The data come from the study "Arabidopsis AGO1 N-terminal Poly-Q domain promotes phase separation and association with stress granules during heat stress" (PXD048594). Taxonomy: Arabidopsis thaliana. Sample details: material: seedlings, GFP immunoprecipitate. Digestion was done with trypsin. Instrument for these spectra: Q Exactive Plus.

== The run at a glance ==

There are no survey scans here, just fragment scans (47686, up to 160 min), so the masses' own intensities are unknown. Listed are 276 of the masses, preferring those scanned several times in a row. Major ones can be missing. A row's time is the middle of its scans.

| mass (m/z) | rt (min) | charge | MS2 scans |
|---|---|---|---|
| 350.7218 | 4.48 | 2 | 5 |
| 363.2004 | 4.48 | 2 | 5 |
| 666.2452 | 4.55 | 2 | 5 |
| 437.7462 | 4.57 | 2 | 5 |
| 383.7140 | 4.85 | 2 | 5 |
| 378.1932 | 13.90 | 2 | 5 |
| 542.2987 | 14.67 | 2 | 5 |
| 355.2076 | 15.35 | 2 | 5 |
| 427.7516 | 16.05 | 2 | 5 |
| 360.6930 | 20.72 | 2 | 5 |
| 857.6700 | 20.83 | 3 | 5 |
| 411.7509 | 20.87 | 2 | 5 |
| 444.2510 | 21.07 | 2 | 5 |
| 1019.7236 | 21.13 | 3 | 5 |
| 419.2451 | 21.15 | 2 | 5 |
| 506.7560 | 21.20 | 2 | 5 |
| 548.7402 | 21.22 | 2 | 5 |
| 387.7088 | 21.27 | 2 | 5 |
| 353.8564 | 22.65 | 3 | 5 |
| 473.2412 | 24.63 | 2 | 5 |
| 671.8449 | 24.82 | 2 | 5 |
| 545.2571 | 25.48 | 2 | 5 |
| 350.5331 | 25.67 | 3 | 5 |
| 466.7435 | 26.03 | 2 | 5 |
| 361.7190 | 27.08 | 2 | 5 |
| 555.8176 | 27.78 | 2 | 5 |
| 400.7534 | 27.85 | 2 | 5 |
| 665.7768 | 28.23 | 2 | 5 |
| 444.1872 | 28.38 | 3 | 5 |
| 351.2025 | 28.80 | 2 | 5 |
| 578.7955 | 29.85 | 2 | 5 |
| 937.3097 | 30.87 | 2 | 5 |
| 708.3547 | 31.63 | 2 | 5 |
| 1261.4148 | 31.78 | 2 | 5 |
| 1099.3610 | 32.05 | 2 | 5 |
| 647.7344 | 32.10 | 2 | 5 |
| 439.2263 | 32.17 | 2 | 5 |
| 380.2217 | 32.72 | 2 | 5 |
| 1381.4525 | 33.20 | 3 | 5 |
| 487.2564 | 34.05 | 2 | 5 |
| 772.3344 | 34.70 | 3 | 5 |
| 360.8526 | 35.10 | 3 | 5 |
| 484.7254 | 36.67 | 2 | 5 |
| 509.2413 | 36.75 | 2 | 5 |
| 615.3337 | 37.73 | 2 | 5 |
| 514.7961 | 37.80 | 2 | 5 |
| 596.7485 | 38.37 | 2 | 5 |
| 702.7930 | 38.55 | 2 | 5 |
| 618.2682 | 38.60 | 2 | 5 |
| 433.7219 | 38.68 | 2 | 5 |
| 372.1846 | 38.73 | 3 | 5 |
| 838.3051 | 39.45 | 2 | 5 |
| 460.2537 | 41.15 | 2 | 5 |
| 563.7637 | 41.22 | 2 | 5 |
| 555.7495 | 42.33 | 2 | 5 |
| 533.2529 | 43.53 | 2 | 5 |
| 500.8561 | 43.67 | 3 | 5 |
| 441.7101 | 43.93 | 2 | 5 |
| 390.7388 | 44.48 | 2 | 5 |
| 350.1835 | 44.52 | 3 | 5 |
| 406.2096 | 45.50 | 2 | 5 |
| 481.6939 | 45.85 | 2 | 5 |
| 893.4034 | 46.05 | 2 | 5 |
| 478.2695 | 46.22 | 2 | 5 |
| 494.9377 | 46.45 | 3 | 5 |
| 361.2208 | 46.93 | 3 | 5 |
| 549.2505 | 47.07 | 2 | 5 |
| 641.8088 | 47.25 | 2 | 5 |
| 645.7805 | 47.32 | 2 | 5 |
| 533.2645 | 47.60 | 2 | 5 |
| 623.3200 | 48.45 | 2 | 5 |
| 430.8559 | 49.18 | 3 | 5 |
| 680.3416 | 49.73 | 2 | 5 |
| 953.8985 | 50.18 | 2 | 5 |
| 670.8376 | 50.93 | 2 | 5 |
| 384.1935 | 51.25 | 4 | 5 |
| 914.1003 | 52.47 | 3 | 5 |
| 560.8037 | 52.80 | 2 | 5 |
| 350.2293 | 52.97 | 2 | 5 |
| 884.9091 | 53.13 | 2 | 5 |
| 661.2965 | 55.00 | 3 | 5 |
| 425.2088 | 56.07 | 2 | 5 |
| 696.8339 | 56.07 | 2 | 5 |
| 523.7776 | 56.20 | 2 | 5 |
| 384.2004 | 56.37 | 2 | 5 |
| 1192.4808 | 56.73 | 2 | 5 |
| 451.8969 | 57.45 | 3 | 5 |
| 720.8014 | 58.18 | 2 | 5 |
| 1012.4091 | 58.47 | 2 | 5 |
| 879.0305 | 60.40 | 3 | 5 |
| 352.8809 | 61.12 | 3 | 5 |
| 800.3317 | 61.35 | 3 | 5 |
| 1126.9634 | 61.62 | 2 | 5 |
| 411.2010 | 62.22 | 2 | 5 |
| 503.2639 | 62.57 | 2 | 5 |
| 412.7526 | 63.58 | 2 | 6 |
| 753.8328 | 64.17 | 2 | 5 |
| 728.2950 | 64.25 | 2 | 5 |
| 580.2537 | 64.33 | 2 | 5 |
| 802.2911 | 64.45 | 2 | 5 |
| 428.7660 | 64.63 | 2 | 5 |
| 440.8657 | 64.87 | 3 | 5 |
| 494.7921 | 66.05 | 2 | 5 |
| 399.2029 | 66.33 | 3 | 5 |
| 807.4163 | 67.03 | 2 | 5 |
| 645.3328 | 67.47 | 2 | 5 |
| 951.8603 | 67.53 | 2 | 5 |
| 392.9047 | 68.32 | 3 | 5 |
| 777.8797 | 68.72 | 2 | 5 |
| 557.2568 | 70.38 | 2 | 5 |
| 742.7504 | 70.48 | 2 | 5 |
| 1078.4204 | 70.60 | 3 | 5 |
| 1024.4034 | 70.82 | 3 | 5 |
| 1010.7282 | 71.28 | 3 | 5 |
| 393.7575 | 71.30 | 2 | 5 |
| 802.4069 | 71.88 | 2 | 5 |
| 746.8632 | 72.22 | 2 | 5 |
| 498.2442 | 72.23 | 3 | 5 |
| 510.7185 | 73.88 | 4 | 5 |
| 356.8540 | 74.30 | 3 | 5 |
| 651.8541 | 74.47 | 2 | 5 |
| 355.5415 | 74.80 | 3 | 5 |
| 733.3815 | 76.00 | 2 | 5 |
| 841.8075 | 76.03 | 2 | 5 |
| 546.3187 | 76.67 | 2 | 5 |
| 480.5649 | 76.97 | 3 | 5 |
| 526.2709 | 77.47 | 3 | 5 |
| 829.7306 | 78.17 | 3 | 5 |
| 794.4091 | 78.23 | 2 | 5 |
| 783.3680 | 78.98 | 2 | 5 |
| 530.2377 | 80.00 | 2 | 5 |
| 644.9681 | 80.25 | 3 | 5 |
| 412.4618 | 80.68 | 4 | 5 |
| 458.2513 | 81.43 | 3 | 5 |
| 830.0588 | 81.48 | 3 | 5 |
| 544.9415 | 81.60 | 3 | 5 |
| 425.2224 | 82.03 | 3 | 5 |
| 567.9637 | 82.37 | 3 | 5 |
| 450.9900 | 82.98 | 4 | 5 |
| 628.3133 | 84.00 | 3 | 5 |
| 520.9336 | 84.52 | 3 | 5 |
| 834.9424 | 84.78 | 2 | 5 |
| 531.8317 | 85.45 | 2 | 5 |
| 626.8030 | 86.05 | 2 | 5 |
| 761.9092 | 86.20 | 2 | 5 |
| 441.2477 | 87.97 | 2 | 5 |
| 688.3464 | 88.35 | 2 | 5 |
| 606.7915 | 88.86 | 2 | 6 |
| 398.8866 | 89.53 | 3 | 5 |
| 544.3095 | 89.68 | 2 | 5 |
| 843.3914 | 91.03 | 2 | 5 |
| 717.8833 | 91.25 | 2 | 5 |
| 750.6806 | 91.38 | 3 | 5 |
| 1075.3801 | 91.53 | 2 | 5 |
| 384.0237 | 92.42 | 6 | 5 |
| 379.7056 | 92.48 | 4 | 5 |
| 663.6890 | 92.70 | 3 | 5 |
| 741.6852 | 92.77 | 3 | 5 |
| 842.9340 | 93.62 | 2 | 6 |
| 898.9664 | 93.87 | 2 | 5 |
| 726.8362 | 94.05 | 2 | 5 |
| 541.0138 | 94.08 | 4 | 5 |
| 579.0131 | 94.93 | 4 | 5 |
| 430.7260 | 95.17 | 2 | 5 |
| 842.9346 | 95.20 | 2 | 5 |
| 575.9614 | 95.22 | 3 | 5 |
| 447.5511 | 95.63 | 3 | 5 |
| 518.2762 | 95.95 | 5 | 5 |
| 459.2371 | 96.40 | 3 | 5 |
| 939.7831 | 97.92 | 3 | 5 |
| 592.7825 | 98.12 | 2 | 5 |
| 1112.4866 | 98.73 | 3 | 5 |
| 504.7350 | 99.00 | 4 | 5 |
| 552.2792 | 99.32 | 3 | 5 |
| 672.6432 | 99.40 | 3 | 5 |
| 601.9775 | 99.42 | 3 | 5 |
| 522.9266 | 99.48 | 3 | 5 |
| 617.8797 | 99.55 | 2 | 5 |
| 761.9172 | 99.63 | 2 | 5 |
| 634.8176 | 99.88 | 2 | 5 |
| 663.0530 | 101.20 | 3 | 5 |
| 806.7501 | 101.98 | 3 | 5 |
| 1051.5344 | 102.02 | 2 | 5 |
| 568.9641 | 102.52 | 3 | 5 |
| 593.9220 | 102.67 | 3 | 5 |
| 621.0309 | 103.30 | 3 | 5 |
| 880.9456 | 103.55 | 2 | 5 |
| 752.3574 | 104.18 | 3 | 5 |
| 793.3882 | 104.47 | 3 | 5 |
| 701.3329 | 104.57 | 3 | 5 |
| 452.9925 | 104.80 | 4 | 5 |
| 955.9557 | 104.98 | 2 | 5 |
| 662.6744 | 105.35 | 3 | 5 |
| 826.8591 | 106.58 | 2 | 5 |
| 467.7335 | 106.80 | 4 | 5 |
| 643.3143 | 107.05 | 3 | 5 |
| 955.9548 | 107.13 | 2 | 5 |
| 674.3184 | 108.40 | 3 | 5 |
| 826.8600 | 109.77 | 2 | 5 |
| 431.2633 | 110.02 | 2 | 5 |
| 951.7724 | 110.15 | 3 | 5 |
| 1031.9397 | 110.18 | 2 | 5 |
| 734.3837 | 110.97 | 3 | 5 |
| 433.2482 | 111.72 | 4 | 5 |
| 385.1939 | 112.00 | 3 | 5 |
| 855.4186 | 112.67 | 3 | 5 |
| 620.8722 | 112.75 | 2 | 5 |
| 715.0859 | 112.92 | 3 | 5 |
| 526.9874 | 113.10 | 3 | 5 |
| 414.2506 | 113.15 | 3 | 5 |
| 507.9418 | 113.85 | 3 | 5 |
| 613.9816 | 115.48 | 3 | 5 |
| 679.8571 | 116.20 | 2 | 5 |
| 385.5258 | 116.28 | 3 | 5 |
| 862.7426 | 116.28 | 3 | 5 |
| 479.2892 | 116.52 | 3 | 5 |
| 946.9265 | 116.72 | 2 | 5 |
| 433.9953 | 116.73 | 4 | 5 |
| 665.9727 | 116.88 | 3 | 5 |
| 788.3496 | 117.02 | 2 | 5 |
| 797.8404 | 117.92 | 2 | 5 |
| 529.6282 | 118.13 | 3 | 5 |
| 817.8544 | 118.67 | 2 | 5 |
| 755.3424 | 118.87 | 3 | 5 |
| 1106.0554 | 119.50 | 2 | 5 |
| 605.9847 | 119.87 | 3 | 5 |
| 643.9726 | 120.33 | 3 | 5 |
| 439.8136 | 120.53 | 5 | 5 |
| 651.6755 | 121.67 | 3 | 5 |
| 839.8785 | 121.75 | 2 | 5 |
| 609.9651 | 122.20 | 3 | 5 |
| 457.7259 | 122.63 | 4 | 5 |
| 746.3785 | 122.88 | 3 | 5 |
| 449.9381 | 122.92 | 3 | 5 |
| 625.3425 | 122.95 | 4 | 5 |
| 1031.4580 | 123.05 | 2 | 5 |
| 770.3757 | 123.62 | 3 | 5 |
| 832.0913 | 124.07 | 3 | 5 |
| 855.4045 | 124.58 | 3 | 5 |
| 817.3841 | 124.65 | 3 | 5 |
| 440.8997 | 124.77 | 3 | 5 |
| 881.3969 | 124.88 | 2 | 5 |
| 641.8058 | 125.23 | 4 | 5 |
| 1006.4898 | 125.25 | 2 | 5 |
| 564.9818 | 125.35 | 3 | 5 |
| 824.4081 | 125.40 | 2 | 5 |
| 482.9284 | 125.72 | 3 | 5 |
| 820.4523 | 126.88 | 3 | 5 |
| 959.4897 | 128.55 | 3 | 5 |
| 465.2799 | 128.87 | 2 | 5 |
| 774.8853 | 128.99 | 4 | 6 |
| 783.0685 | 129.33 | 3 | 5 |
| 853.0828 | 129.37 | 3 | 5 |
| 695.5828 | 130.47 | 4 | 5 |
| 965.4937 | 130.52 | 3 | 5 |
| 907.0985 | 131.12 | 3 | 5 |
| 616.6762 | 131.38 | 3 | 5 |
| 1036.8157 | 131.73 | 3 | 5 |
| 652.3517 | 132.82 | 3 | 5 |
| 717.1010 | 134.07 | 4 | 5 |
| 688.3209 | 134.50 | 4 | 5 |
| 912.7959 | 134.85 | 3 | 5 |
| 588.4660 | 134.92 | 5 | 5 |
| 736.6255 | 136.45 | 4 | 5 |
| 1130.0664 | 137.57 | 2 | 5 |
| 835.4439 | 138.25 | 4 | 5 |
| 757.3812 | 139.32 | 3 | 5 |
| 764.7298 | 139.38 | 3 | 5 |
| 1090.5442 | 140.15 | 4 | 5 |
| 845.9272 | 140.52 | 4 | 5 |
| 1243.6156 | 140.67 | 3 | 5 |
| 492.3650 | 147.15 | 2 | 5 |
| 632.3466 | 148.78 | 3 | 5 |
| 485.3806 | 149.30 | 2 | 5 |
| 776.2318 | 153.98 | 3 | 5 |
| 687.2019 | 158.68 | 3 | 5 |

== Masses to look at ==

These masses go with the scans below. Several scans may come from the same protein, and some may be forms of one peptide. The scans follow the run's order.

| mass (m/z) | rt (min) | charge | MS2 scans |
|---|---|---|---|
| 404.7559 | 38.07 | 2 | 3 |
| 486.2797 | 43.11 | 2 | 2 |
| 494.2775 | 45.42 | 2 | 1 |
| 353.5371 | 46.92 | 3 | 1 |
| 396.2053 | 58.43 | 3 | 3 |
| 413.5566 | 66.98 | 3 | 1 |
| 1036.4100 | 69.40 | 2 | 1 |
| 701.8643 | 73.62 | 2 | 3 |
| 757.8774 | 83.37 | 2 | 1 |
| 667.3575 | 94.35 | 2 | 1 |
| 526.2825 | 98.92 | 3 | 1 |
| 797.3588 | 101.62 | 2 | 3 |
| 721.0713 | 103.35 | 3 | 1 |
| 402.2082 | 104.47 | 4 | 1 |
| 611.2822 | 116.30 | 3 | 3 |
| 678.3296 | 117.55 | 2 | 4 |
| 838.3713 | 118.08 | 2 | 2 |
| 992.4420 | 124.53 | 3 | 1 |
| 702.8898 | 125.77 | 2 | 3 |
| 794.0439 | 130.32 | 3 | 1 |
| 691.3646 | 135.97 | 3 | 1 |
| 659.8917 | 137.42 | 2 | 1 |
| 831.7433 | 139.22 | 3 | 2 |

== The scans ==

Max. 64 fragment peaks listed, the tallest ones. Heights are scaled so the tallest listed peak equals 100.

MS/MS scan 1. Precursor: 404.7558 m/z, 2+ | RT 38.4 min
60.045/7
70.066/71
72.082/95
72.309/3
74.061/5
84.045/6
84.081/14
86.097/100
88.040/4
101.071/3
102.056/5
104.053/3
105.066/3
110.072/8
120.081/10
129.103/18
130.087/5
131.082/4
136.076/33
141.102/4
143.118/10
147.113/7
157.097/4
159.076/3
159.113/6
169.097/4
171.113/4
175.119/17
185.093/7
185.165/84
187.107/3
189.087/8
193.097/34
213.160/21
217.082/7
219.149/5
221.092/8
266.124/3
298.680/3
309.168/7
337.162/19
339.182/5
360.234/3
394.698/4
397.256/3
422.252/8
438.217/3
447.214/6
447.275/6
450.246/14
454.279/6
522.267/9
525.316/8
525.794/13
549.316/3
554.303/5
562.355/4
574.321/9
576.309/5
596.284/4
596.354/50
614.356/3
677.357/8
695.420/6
What it could be:
1. LVAAGHIK (confidence 99%)
Protein: Small ribosomal subunit protein uS5x (RPS2C, P49688)
What each peak is:
72.08,immonium V
84.08,immonium K-NH3
86.10,immonium L/I
110.07,immonium H
129.10,y1-H2O
130.09,y1-NH3
143.12,internal VA-CO
147.11,y1
171.11,internal VA
185.17,a2
213.16,b2
266.12,internal AGH
298.68,y6++
337.16,internal AAGH
397.26,y3
454.28,y4
525.32,y5
549.32,b6
596.35,y6
695.42,y7

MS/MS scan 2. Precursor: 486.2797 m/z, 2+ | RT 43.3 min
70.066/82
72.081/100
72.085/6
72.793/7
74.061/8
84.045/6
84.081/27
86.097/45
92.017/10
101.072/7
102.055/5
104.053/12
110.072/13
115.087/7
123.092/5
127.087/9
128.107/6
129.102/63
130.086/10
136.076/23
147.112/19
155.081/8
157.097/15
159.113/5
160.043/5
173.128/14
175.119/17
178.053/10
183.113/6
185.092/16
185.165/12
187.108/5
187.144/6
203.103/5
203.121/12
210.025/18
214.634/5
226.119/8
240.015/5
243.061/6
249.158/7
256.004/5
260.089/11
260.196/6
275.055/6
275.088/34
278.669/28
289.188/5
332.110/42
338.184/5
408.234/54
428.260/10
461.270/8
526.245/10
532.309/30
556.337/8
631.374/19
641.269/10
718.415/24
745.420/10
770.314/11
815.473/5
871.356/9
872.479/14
What it could be:
1. VGPSVATAAAK (confidence 99%)
Protein: SWI/SNF complex subunit SWI3A (SWI3A, Q8W475)
What each peak is:
70.07,immonium P
72.08,immonium V
74.06,immonium T
84.08,immonium K-NH3
127.09,internal GP-CO
129.10,a2
130.09,y1-NH3
147.11,y1
155.08,internal GP
157.10,b2
159.11,internal SV-CO
185.09,internal PS
187.11,internal SV
289.19,y3
408.23,y9++
461.27,y5
532.31,y6
631.37,y7
718.42,y8
815.47,y9
872.48,y10

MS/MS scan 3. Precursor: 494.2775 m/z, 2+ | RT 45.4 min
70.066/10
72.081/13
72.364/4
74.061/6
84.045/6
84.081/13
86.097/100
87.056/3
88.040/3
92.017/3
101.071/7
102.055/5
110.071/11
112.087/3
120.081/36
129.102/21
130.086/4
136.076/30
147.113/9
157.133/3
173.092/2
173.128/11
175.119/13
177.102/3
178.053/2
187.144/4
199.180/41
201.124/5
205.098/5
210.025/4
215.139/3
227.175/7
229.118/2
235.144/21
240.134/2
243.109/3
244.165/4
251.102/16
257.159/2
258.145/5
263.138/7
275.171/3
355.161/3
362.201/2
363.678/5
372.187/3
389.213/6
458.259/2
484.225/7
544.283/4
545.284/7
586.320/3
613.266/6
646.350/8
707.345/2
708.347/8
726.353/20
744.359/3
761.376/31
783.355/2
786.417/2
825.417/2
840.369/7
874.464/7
What it could be:
1. IIDSGLNQK (confidence 99%)
Protein: hypothetical protein (AT9943_LOCUS15131, A0A7G2EZC3)
What each peak is:
84.05,immonium Q-NH3
84.08,immonium K-NH3
86.10,immonium L/I
87.06,immonium N
88.04,immonium D
101.07,immonium Q
129.10,y1-H2O
130.09,y1-NH3
147.11,y1
199.18,a2
227.18,b2
257.16,y2-H2O
258.15,y2-NH3
275.17,y2
372.19,y3-NH3
389.21,y3
646.35,y6
761.38,y7
874.46,y8
Probably co-isolated: YVLEGHDR (2+), giving y1 175.12, b2 263.14, y4 484.23, y5 613.27, y6 726.35, y7 825.42

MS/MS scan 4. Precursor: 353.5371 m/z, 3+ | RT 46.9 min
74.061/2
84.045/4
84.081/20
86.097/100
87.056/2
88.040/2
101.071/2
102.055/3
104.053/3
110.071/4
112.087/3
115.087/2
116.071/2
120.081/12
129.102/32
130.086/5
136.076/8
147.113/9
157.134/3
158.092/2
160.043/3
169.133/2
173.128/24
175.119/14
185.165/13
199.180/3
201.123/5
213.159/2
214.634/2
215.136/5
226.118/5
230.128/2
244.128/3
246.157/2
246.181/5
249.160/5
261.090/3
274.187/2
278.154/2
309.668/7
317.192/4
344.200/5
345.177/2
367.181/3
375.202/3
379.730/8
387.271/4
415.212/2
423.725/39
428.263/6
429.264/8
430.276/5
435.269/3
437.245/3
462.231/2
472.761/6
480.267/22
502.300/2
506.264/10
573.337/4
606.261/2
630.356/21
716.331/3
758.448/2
What it could be:
1. VILDRETGR (confidence 99%)
Protein: Glycine-rich RNA-binding protein 3, mitochondrial (RBG3, Q9FNR1)
What each peak is:
74.06,immonium T
84.05,immonium E-H2O
86.10,immonium L/I
88.04,immonium D
102.06,immonium E
112.09,immonium R-NH3
158.09,y1-NH3
175.12,y1
185.17,a2
213.16,b2
309.67,y5++
367.18,y6++
415.21,y7-NH3++
423.73,y7++
462.23,y4
480.27,y8++
716.33,y6-NH3

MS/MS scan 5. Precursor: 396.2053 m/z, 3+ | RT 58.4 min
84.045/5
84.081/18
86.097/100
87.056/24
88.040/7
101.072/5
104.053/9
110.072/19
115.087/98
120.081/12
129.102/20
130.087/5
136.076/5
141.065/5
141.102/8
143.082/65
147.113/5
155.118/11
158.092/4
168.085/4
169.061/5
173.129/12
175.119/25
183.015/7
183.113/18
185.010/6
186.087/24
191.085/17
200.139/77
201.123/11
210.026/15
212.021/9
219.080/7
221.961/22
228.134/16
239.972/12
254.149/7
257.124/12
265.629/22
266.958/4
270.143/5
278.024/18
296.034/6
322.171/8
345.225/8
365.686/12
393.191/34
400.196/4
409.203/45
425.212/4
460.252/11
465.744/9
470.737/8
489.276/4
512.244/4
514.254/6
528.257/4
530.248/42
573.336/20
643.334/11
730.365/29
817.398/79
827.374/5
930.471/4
What it could be:
1. AANISSIHSMR (confidence 99%)
Protein: Uncharacterized protein T12C14_230 (T12C14_230, Q9LZN7)
What each peak is:
86.10,immonium L/I
87.06,immonium N
104.05,immonium M
110.07,immonium H
115.09,a2
143.08,b2
158.09,y1-NH3
173.13,internal IS-CO
175.12,y1
183.11,internal IS-H2O
186.09,internal AN
191.09,internal SM-CO
200.14,internal NI-CO
201.12,internal IS
219.08,internal SM
228.13,internal NI
257.12,b3
265.63,y4++
322.17,y5++
365.69,y6++
393.19,y3
400.20,y7-H2O++
409.20,y7++
425.21,internal SSIH
465.74,y8++
512.24,y4-H2O
514.25,y9-NH3++
530.25,y4
643.33,y5
730.37,y6
817.40,y7

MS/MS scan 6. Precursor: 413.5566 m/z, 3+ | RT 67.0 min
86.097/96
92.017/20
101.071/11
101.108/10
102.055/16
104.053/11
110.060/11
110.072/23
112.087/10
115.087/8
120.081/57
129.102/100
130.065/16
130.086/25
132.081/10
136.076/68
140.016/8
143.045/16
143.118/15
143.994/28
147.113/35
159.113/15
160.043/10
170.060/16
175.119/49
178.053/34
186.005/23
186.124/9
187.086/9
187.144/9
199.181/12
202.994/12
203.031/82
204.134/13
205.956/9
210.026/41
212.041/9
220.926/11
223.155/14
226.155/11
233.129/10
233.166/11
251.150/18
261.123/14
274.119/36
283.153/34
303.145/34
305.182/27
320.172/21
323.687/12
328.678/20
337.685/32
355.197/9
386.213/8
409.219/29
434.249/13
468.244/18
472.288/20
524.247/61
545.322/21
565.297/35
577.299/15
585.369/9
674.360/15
What it could be:
1. YRPKEPYTGK (confidence 99%)
Protein: Ferredoxin--NADP reductase, leaf isozyme 2, chloroplastic (LFNR2, Q8W493)
What each peak is:
101.11,immonium K
102.06,immonium E
112.09,immonium R-NH3
129.10,y1-H2O
130.09,y1-NH3
136.08,immonium Y
147.11,y1
186.12,y2-H2O
204.13,y2
283.15,y5++
303.15,b2-NH3
305.18,y3
320.17,b2
328.68,b5-H2O++
337.69,b5++
355.20,internal PKE
386.21,b6++
468.24,y4
545.32,b4
565.30,y5
674.36,b5

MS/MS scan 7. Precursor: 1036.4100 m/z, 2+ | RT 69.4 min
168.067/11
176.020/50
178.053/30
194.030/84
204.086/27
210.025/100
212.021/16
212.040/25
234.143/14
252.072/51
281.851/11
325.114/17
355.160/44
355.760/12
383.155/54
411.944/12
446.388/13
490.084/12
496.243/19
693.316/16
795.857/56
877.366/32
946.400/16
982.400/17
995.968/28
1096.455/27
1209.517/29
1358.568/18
What it could be: not identified

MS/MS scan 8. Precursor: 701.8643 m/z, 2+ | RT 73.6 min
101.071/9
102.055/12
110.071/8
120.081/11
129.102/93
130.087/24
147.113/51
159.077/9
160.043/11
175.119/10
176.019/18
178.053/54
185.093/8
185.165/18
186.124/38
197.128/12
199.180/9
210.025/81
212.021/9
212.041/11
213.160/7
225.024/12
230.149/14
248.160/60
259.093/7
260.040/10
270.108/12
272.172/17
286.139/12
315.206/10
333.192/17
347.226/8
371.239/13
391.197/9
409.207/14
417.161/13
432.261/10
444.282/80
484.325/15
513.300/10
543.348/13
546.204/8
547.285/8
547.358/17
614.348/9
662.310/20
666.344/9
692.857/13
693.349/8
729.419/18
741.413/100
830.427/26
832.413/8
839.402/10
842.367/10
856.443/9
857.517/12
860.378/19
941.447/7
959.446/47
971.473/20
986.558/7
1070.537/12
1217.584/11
What it could be:
1. ASEEEKWVPVTK (confidence 99%)
Protein: Small ribosomal subunit protein uS5x (RPS2C, P49688)
What each peak is:
102.06,immonium E
129.10,y1-H2O
130.09,y1-NH3
147.11,y1
159.08,b2
230.15,y2-H2O
248.16,y2
270.11,b3-H2O
347.23,y3
417.16,b4
444.28,y4
543.35,y5
546.20,b5
666.34,y11++
692.86,p-H2O++
693.35,p-NH3++
729.42,y6
842.37,b7-H2O
857.52,y7
860.38,b7
959.45,b8
986.56,y8

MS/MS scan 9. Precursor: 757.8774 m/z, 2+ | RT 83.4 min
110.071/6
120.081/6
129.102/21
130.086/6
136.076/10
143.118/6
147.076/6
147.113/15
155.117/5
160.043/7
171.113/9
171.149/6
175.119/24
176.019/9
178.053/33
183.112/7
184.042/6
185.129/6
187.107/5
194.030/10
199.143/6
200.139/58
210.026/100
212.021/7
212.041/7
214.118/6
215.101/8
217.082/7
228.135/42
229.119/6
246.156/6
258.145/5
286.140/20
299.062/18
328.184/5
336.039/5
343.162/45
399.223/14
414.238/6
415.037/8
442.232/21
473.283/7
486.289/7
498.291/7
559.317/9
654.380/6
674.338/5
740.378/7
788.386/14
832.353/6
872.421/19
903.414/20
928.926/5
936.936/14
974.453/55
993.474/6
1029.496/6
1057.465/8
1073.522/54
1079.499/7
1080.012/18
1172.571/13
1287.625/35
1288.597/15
What it could be:
1. NIDVVADNDEAIAR (confidence 99%)
Protein: Probable calcium-binding protein CML44 (CML44, Q9LPK5)
What each peak is:
143.12,internal VA-CO
171.11,internal VA
171.15,internal VV-CO
175.12,y1
185.13,internal AI
187.11,internal DV-CO
199.14,internal VV
200.14,a2
215.10,internal DV
228.14,b2
229.12,internal ID
246.16,y2
286.14,internal VAD
328.18,internal IDV
343.16,b3
414.24,a4
442.23,b4
559.32,y5
674.34,y6
788.39,y7
903.41,y8
974.45,y9
1073.52,y10
1172.57,y11
1287.63,y12

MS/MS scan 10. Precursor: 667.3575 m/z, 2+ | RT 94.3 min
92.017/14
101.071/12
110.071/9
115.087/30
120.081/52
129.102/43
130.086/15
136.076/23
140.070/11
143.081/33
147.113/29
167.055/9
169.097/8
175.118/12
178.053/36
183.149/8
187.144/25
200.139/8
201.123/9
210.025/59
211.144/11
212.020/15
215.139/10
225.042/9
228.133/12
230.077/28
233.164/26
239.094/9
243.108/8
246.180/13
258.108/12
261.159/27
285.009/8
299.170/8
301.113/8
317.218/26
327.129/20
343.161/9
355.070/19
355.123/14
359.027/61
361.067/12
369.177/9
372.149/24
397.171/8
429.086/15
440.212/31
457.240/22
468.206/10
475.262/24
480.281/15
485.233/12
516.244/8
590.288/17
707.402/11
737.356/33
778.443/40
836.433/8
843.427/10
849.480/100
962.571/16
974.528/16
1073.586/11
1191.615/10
What it could be:
1. AADNIAANLYAVK (confidence 99%)
Protein: Photosystem II stability/assembly factor HCF136, chloroplastic (HCF136, O82660)
What each peak is:
115.09,a2
129.10,y1-H2O
130.09,y1-NH3
136.08,immonium Y
143.08,b2
147.11,y1
246.18,y2
258.11,b3
299.17,internal NIA
301.11,internal ADN
317.22,y3
343.16,internal DNI
355.12,b4-NH3
372.15,b4
457.24,a5
468.21,b5-NH3
480.28,y4
485.23,b5
707.40,y6
778.44,y7
836.43,b9-H2O
849.48,y8
962.57,y9

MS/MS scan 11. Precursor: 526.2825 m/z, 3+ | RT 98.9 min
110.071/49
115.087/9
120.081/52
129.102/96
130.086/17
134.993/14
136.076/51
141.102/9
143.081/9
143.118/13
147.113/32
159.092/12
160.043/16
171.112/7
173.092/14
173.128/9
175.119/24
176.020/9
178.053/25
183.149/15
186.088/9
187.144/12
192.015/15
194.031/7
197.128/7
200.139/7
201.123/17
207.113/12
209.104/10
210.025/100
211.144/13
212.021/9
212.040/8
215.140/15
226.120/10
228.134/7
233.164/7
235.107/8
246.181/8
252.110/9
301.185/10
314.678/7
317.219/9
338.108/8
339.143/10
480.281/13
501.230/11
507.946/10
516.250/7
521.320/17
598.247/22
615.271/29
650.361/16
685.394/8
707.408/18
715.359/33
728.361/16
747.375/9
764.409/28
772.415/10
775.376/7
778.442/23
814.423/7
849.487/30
Relative to scan 10, the neutral mass is about 243.13 Da heavier. Shared peaks include scan 10's y1, y2, y3, y4, y6, y7 and y8. Shifted by that mass: that scan's b3 to 501.23 (b5 here), b4 to 615.27 (b6 here), b5 to 728.36 (b7 here).
What it could be:
1. DKAADNIAANLYAVK (confidence 99%)
Protein: Photosystem II stability/assembly factor HCF136, chloroplastic (HCF136, O82660)
What each peak is:
129.10,y1-H2O
130.09,y1-NH3
136.08,immonium Y
147.11,y1
226.12,b2-H2O
246.18,y2
317.22,y3
480.28,y4
501.23,b5
598.25,b6-NH3
615.27,b6
707.41,y6
728.36,b7
778.44,y7
849.49,y8
Probably co-isolated: KGLTAEDVNEAFRK (3+), giving y4 521.32, y5 650.36, b7 715.36, y6 764.41

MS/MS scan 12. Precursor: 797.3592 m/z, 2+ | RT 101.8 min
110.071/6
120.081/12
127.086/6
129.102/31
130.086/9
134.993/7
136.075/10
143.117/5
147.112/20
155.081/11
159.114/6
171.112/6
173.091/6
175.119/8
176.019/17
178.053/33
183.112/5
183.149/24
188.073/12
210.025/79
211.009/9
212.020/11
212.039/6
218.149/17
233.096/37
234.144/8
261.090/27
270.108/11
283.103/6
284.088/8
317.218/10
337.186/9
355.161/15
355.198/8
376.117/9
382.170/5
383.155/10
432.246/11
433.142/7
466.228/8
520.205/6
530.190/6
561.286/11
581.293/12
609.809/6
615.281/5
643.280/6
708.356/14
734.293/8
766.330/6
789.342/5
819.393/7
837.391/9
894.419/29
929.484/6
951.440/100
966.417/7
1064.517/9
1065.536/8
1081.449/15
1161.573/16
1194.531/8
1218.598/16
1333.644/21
What it could be:
1. MEDGPIGGEFEDVAK (confidence 99%)
Protein: Glycine-rich RNA-binding protein 3, mitochondrial (RBG3, Q9FNR1)
What each peak is:
120.08,immonium F
127.09,internal GP-CO
129.10,y1-H2O
130.09,y1-NH3
143.12,internal IG-CO
147.11,y1
155.08,internal GP
171.11,internal IG
218.15,y2
233.10,a2
261.09,b2
270.11,internal DGP
317.22,y3
376.12,b3
432.25,y4
433.14,b4
530.19,b5
561.29,y5
581.29,y11++
609.81,y12++
615.28,a6
643.28,b6
708.36,y6
819.39,y7-H2O
837.39,y7
894.42,y8
951.44,y9
1064.52,y10
1161.57,y11
1218.60,y12

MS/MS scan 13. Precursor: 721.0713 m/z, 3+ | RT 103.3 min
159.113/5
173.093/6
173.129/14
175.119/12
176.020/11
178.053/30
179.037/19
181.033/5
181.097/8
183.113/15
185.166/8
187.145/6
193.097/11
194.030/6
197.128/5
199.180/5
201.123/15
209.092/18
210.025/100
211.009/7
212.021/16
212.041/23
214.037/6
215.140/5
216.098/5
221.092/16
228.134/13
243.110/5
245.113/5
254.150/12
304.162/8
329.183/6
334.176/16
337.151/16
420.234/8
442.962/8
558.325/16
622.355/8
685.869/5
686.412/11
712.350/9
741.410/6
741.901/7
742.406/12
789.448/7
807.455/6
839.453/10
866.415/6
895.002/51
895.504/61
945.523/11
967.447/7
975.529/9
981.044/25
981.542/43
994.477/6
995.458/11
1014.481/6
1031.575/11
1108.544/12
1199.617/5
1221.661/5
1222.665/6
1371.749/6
What it could be:
1. VTATPNSLRPITAPPLVEER (confidence 99%)
Protein: SWI/SNF complex subunit SWI3A (SWI3A, Q8W475)
What each peak is:
173.13,a2
175.12,y1
183.11,b2-H2O
201.12,b2
254.15,b3-H2O
304.16,y2
420.23,y7++
742.41,y6
789.45,y14++
839.45,y7
895.00,y16++
895.50,y16++ M+1
945.52,y17++
981.04,y18++
981.54,y18++ M+1
1031.58,y19++

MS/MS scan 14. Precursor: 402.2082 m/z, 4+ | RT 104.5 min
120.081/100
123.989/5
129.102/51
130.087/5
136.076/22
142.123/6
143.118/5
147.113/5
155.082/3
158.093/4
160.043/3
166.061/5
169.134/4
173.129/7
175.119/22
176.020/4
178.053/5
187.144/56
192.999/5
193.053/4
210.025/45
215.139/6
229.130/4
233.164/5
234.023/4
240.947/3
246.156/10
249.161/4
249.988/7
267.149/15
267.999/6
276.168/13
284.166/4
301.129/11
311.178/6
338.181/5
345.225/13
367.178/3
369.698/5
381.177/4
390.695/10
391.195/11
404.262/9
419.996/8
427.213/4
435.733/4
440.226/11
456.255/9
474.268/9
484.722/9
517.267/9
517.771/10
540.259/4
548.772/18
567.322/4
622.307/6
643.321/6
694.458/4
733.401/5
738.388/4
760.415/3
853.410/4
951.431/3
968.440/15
What it could be: no confident match

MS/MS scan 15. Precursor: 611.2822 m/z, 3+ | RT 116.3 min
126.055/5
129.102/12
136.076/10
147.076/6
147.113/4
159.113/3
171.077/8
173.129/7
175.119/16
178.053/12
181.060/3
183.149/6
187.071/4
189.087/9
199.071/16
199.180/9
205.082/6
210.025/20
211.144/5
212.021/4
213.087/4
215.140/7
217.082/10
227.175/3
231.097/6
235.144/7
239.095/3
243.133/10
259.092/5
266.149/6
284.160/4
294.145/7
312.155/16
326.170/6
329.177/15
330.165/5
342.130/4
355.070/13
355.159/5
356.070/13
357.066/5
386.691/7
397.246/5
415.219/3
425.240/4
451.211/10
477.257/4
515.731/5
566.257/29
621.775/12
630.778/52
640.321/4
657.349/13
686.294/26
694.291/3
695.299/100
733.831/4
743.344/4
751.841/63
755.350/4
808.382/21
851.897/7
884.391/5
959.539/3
What it could be:
1. ESLLEETEEDYYRR (confidence 99%)
Protein: Uncharacterized protein T12C14_230 (T12C14_230, Q9LZN7)
What each peak is:
136.08,immonium Y
175.12,y1
189.09,a2
199.07,b2-H2O
199.18,internal LL-CO
213.09,internal ET-H2O
215.14,internal LE-CO
217.08,b2
227.18,internal LL
231.10,internal ET
243.13,internal LE
259.09,internal EE
312.16,b3-H2O
329.18,y4++
330.17,b3
386.69,y5++
425.24,b4-H2O
451.21,y6++
477.26,y3-NH3
515.73,y7++
566.26,y8++
621.78,y9-H2O++
630.78,y9++
640.32,y4-NH3
657.35,y4
686.29,y10-H2O++
695.30,y10++
751.84,y11++
755.35,y5-NH3
808.38,y12++
851.90,y13++
884.39,y6-NH3

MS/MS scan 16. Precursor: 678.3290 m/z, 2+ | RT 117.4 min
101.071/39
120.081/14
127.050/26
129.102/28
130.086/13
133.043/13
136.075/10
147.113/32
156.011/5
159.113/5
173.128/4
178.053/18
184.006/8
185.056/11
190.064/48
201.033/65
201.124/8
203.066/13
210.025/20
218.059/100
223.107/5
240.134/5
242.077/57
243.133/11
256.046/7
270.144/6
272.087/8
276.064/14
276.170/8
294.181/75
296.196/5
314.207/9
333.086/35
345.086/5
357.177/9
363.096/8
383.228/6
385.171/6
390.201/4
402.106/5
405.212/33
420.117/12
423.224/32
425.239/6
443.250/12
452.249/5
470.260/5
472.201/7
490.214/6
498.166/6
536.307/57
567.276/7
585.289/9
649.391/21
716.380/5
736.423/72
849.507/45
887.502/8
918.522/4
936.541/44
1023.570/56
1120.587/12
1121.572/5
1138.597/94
What it could be:
1. GC[Carbamidomethyl]DSSLSILEFK (confidence 99%)
Protein: Uncharacterized protein T12C14_230 (T12C14_230, Q9LZN7)
What each peak is:
120.08,immonium F
129.10,y1-H2O
130.09,y1-NH3
133.04,immonium C(cam)
147.11,y1
173.13,internal SL-CO
185.06,internal DS-H2O
190.06,a2
201.12,internal SL
203.07,internal DS
218.06,b2
243.13,internal LE
276.06,internal C[Carbamidomethyl]D
276.17,y2-H2O
294.18,y2
296.20,internal LSI-H2O
314.21,internal LSI
333.09,b3
345.09,internal C[Carbamidomethyl]DS-H2O
363.10,internal C[Carbamidomethyl]DS
390.20,internal LEF
402.11,b4-H2O
405.21,y3-H2O
420.12,b4
423.22,y3
443.25,internal SILE
536.31,y4
649.39,y5
736.42,y6
849.51,y7
918.52,y8-H2O
936.54,y8
1023.57,y9
1120.59,y10-H2O
1121.57,y10-NH3
1138.60,y10

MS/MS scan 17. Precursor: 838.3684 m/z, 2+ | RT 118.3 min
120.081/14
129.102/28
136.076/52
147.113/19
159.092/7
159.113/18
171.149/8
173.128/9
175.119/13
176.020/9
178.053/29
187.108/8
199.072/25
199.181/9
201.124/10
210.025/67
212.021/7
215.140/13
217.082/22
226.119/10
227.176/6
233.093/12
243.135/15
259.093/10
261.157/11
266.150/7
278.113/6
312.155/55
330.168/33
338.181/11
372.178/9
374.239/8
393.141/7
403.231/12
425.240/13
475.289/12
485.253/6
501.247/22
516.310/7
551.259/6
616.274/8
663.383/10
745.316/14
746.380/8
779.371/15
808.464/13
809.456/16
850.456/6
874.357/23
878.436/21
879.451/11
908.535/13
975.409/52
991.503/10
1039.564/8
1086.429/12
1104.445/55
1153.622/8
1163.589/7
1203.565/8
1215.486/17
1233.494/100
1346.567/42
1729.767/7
Compared with scan 15, this peptide measures about 156.10 Da lighter. The peaks in common include scan 15's b2, b3 and y1. Shifted by that mass: that scan's y4 to 501.25 (y3 here).
What it could be:
1. ESLLEETEEDYYR (confidence 99%)
Protein: Uncharacterized protein T12C14_230 (T12C14_230, Q9LZN7)
What each peak is:
136.08,immonium Y
173.13,internal SL-CO
175.12,y1
199.07,b2-H2O
199.18,internal LL-CO
201.12,internal SL
215.14,internal LE-CO
217.08,b2
227.18,internal LL
243.14,internal LE
259.09,internal EE
312.16,b3-H2O
330.17,b3
338.18,y2
372.18,internal LEE
425.24,b4-H2O
501.25,y3
616.27,y4
745.32,y5
874.36,y6
975.41,y7
1086.43,y8-H2O
1104.45,y8
1215.49,y9-H2O
1233.49,y9
1346.57,y10

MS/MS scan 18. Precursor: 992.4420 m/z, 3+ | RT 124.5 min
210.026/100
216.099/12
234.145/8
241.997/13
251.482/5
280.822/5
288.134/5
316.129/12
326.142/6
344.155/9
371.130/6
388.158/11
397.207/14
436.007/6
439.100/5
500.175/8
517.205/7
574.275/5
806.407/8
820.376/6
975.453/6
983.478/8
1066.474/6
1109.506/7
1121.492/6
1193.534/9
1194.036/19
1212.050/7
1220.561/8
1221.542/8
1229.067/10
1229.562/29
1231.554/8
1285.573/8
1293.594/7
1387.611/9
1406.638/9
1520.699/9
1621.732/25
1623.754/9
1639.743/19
What it could be: no peptide assigned

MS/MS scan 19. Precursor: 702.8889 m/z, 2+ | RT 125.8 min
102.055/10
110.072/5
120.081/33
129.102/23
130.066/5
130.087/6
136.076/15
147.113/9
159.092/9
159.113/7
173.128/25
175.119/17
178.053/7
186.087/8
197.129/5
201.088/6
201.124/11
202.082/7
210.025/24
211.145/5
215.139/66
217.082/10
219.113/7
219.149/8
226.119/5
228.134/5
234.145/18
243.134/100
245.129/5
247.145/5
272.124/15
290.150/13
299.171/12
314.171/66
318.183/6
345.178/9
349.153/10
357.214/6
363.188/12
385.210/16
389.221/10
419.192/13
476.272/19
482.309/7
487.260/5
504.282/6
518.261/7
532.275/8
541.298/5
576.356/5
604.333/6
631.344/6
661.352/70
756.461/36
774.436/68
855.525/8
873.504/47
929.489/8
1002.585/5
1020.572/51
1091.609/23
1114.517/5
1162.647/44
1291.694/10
What it could be:
1. IEAAFVLGQLESK (confidence 99%)
Protein: Uncharacterized protein T12C14_230 (T12C14_230, Q9LZN7)
What each peak is:
102.06,immonium E
120.08,immonium F
129.10,y1-H2O
130.09,y1-NH3
147.11,y1
186.09,internal GQ
201.09,internal EA
215.14,a2
217.08,internal ES
219.11,internal AF
219.15,internal FV-CO
234.15,y2
243.13,b2
247.15,internal FV
272.12,internal EAA
290.15,internal AAF
299.17,internal LGQ
314.17,b3
318.18,internal AFV
345.18,y3-H2O
357.21,a4
363.19,y3
385.21,b4
389.22,internal AAFV
419.19,internal EAAF
476.27,y4
504.28,a5
532.28,b5
604.33,y5
631.34,b6
661.35,y6
774.44,y7
873.50,y8
1020.57,y9
1091.61,y10
1162.65,y11
1291.69,y12

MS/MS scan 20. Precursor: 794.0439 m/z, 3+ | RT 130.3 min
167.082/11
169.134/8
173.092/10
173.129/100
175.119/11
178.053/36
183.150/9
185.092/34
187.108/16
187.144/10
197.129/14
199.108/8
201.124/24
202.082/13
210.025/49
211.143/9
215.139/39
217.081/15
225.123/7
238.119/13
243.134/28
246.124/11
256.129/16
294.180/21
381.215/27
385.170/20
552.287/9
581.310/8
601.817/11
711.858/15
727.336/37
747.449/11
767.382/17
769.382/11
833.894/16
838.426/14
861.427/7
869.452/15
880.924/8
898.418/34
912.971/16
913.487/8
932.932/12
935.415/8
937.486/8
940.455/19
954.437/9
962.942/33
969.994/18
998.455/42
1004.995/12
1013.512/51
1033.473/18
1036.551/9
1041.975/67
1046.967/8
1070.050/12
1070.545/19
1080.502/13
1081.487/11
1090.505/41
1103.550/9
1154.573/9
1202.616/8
What it could be:
1. SIPSAEEEDFNYRFNSISFK (confidence 99%)
Protein: Photosystem II stability/assembly factor HCF136, chloroplastic (HCF136, O82660)
What each peak is:
173.13,a2
201.12,b2
238.12,internal PSA-H2O
256.13,internal PSA
294.18,y2
381.22,y3
385.17,internal PSAE
581.31,y9++
711.86,y11++
727.34,y18+++
769.38,y12++
833.89,y13++
898.42,y14++
935.42,b16-NH3++
954.44,y15-NH3++
962.94,y15++
998.46,y16++
1033.47,y17-NH3++
1041.98,y17++
1081.49,y18-H2O++
1090.51,y18++

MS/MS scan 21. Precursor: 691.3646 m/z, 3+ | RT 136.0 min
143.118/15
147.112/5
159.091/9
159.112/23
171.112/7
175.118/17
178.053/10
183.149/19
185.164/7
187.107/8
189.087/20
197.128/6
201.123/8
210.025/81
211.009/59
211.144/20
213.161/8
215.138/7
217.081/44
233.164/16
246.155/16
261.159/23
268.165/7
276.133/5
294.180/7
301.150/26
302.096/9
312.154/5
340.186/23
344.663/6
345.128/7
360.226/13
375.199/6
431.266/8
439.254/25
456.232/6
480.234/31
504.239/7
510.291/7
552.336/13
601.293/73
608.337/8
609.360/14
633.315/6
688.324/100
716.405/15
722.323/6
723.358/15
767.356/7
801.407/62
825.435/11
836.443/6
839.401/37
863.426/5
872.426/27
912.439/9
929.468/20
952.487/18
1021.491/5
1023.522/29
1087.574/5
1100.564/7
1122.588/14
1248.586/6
What it could be: unassigned

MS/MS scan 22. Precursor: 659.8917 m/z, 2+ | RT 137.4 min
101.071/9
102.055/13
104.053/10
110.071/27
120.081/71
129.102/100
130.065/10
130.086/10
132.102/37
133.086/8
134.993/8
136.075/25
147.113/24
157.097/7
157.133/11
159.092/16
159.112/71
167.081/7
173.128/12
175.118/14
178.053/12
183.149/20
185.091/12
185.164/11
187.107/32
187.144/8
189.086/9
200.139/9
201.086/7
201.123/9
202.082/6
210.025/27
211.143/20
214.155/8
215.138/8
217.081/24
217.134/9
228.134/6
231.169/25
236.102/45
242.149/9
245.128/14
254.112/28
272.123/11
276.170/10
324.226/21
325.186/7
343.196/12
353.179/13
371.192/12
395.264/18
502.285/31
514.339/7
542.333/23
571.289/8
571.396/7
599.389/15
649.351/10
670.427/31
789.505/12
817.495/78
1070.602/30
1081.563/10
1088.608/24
What it could be:
1. KFPLIAFPSSVI (confidence 99%)
Protein: Cytochrome P450 71A12 (CYP71A12, O49340)
What each peak is:
120.08,immonium F
132.10,y1
231.17,y2
254.11,internal PSS-H2O
272.12,internal PSS
276.17,b2
324.23,internal PLI
371.19,internal PSSV
395.26,internal PLIA
502.29,y5
542.33,internal PLIAF
571.40,a5
599.39,b5
649.35,y6
670.43,b6
817.50,b7
1070.60,b10-H2O
1088.61,b10

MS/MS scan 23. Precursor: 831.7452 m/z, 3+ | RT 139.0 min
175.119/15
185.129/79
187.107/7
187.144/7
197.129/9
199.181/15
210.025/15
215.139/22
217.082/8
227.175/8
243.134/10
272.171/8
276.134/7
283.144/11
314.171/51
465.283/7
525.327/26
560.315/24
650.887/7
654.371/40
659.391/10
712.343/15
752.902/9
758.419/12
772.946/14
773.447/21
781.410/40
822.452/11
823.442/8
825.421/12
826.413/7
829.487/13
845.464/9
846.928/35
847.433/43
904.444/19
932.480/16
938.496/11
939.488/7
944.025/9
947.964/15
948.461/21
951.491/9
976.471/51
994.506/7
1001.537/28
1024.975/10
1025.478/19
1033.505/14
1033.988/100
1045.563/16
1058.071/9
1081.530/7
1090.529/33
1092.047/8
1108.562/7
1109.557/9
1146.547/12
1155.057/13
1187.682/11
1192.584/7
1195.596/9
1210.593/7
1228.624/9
What it could be: no peptide assigned

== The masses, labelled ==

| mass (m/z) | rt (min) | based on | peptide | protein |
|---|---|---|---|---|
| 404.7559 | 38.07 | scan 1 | LVAAGHIK | RPS2C |
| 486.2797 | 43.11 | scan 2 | VGPSVATAAAK | SWI3A |
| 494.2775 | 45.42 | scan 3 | IIDSGLNQK | hypothetical protein (A0A7G2EZC3) |
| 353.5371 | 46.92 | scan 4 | VILDRETGR | RBG3 |
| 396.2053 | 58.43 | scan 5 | AANISSIHSMR | Uncharacterized protein T12C14_230 (Q9LZN7) |
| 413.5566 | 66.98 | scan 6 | YRPKEPYTGK | LFNR2 |
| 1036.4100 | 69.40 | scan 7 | unassigned | - |
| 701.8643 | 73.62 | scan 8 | ASEEEKWVPVTK | RPS2C |
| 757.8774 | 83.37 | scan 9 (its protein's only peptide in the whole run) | NIDVVADNDEAIAR | CML44 (rests on one peptide) |
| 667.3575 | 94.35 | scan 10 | AADNIAANLYAVK | HCF136 |
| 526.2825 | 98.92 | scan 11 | DKAADNIAANLYAVK | HCF136 |
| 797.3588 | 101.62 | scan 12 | MEDGPIGGEFEDVAK | RBG3 |
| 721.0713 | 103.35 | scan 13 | VTATPNSLRPITAPPLVEER | SWI3A |
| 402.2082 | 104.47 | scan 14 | unassigned | - |
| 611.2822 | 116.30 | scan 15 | ESLLEETEEDYYRR | Uncharacterized protein T12C14_230 (Q9LZN7) |
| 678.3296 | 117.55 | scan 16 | GC[Carbamidomethyl]DSSLSILEFK | Uncharacterized protein T12C14_230 (Q9LZN7) |
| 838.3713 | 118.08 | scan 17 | ESLLEETEEDYYR | Uncharacterized protein T12C14_230 (Q9LZN7) |
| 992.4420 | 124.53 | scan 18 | unassigned | - |
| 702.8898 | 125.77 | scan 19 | IEAAFVLGQLESK | Uncharacterized protein T12C14_230 (Q9LZN7) |
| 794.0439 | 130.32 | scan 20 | SIPSAEEEDFNYRFNSISFK | HCF136 |
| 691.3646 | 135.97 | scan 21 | unassigned | - |
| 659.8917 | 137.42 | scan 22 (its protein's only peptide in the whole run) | KFPLIAFPSSVI | CYP71A12 (rests on one peptide) |
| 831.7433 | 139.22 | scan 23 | unassigned | - |

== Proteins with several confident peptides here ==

- Scans 1 and 8: 2 peptides of Small ribosomal subunit protein uS5x (RPS2C, P49688). These scans cover residues 48-59 and 63-70 of its 285 residues.
- Scans 2 and 13: 2 peptides of SWI/SNF complex subunit SWI3A (SWI3A, Q8W475). These scans cover residues 129-148 and 350-360 of its 512 residues.
- Scans 4 and 12: 2 peptides of Glycine-rich RNA-binding protein 3, mitochondrial (RBG3, Q9FNR1). These scans cover residues 71-79 and 293-307 of its 309 residues.
- Scans 5, 15, 16, 17 and 19: 5 peptides of Uncharacterized protein T12C14_230 (T12C14_230, Q9LZN7). These scans cover residues 202-226, 257-269 and 322-333 of its 342 residues.
- Scans 10, 11 and 20: 3 peptides of Photosystem II stability/assembly factor HCF136, chloroplastic (HCF136, O82660). These scans cover residues 134-153 and 368-382 of its 403 residues.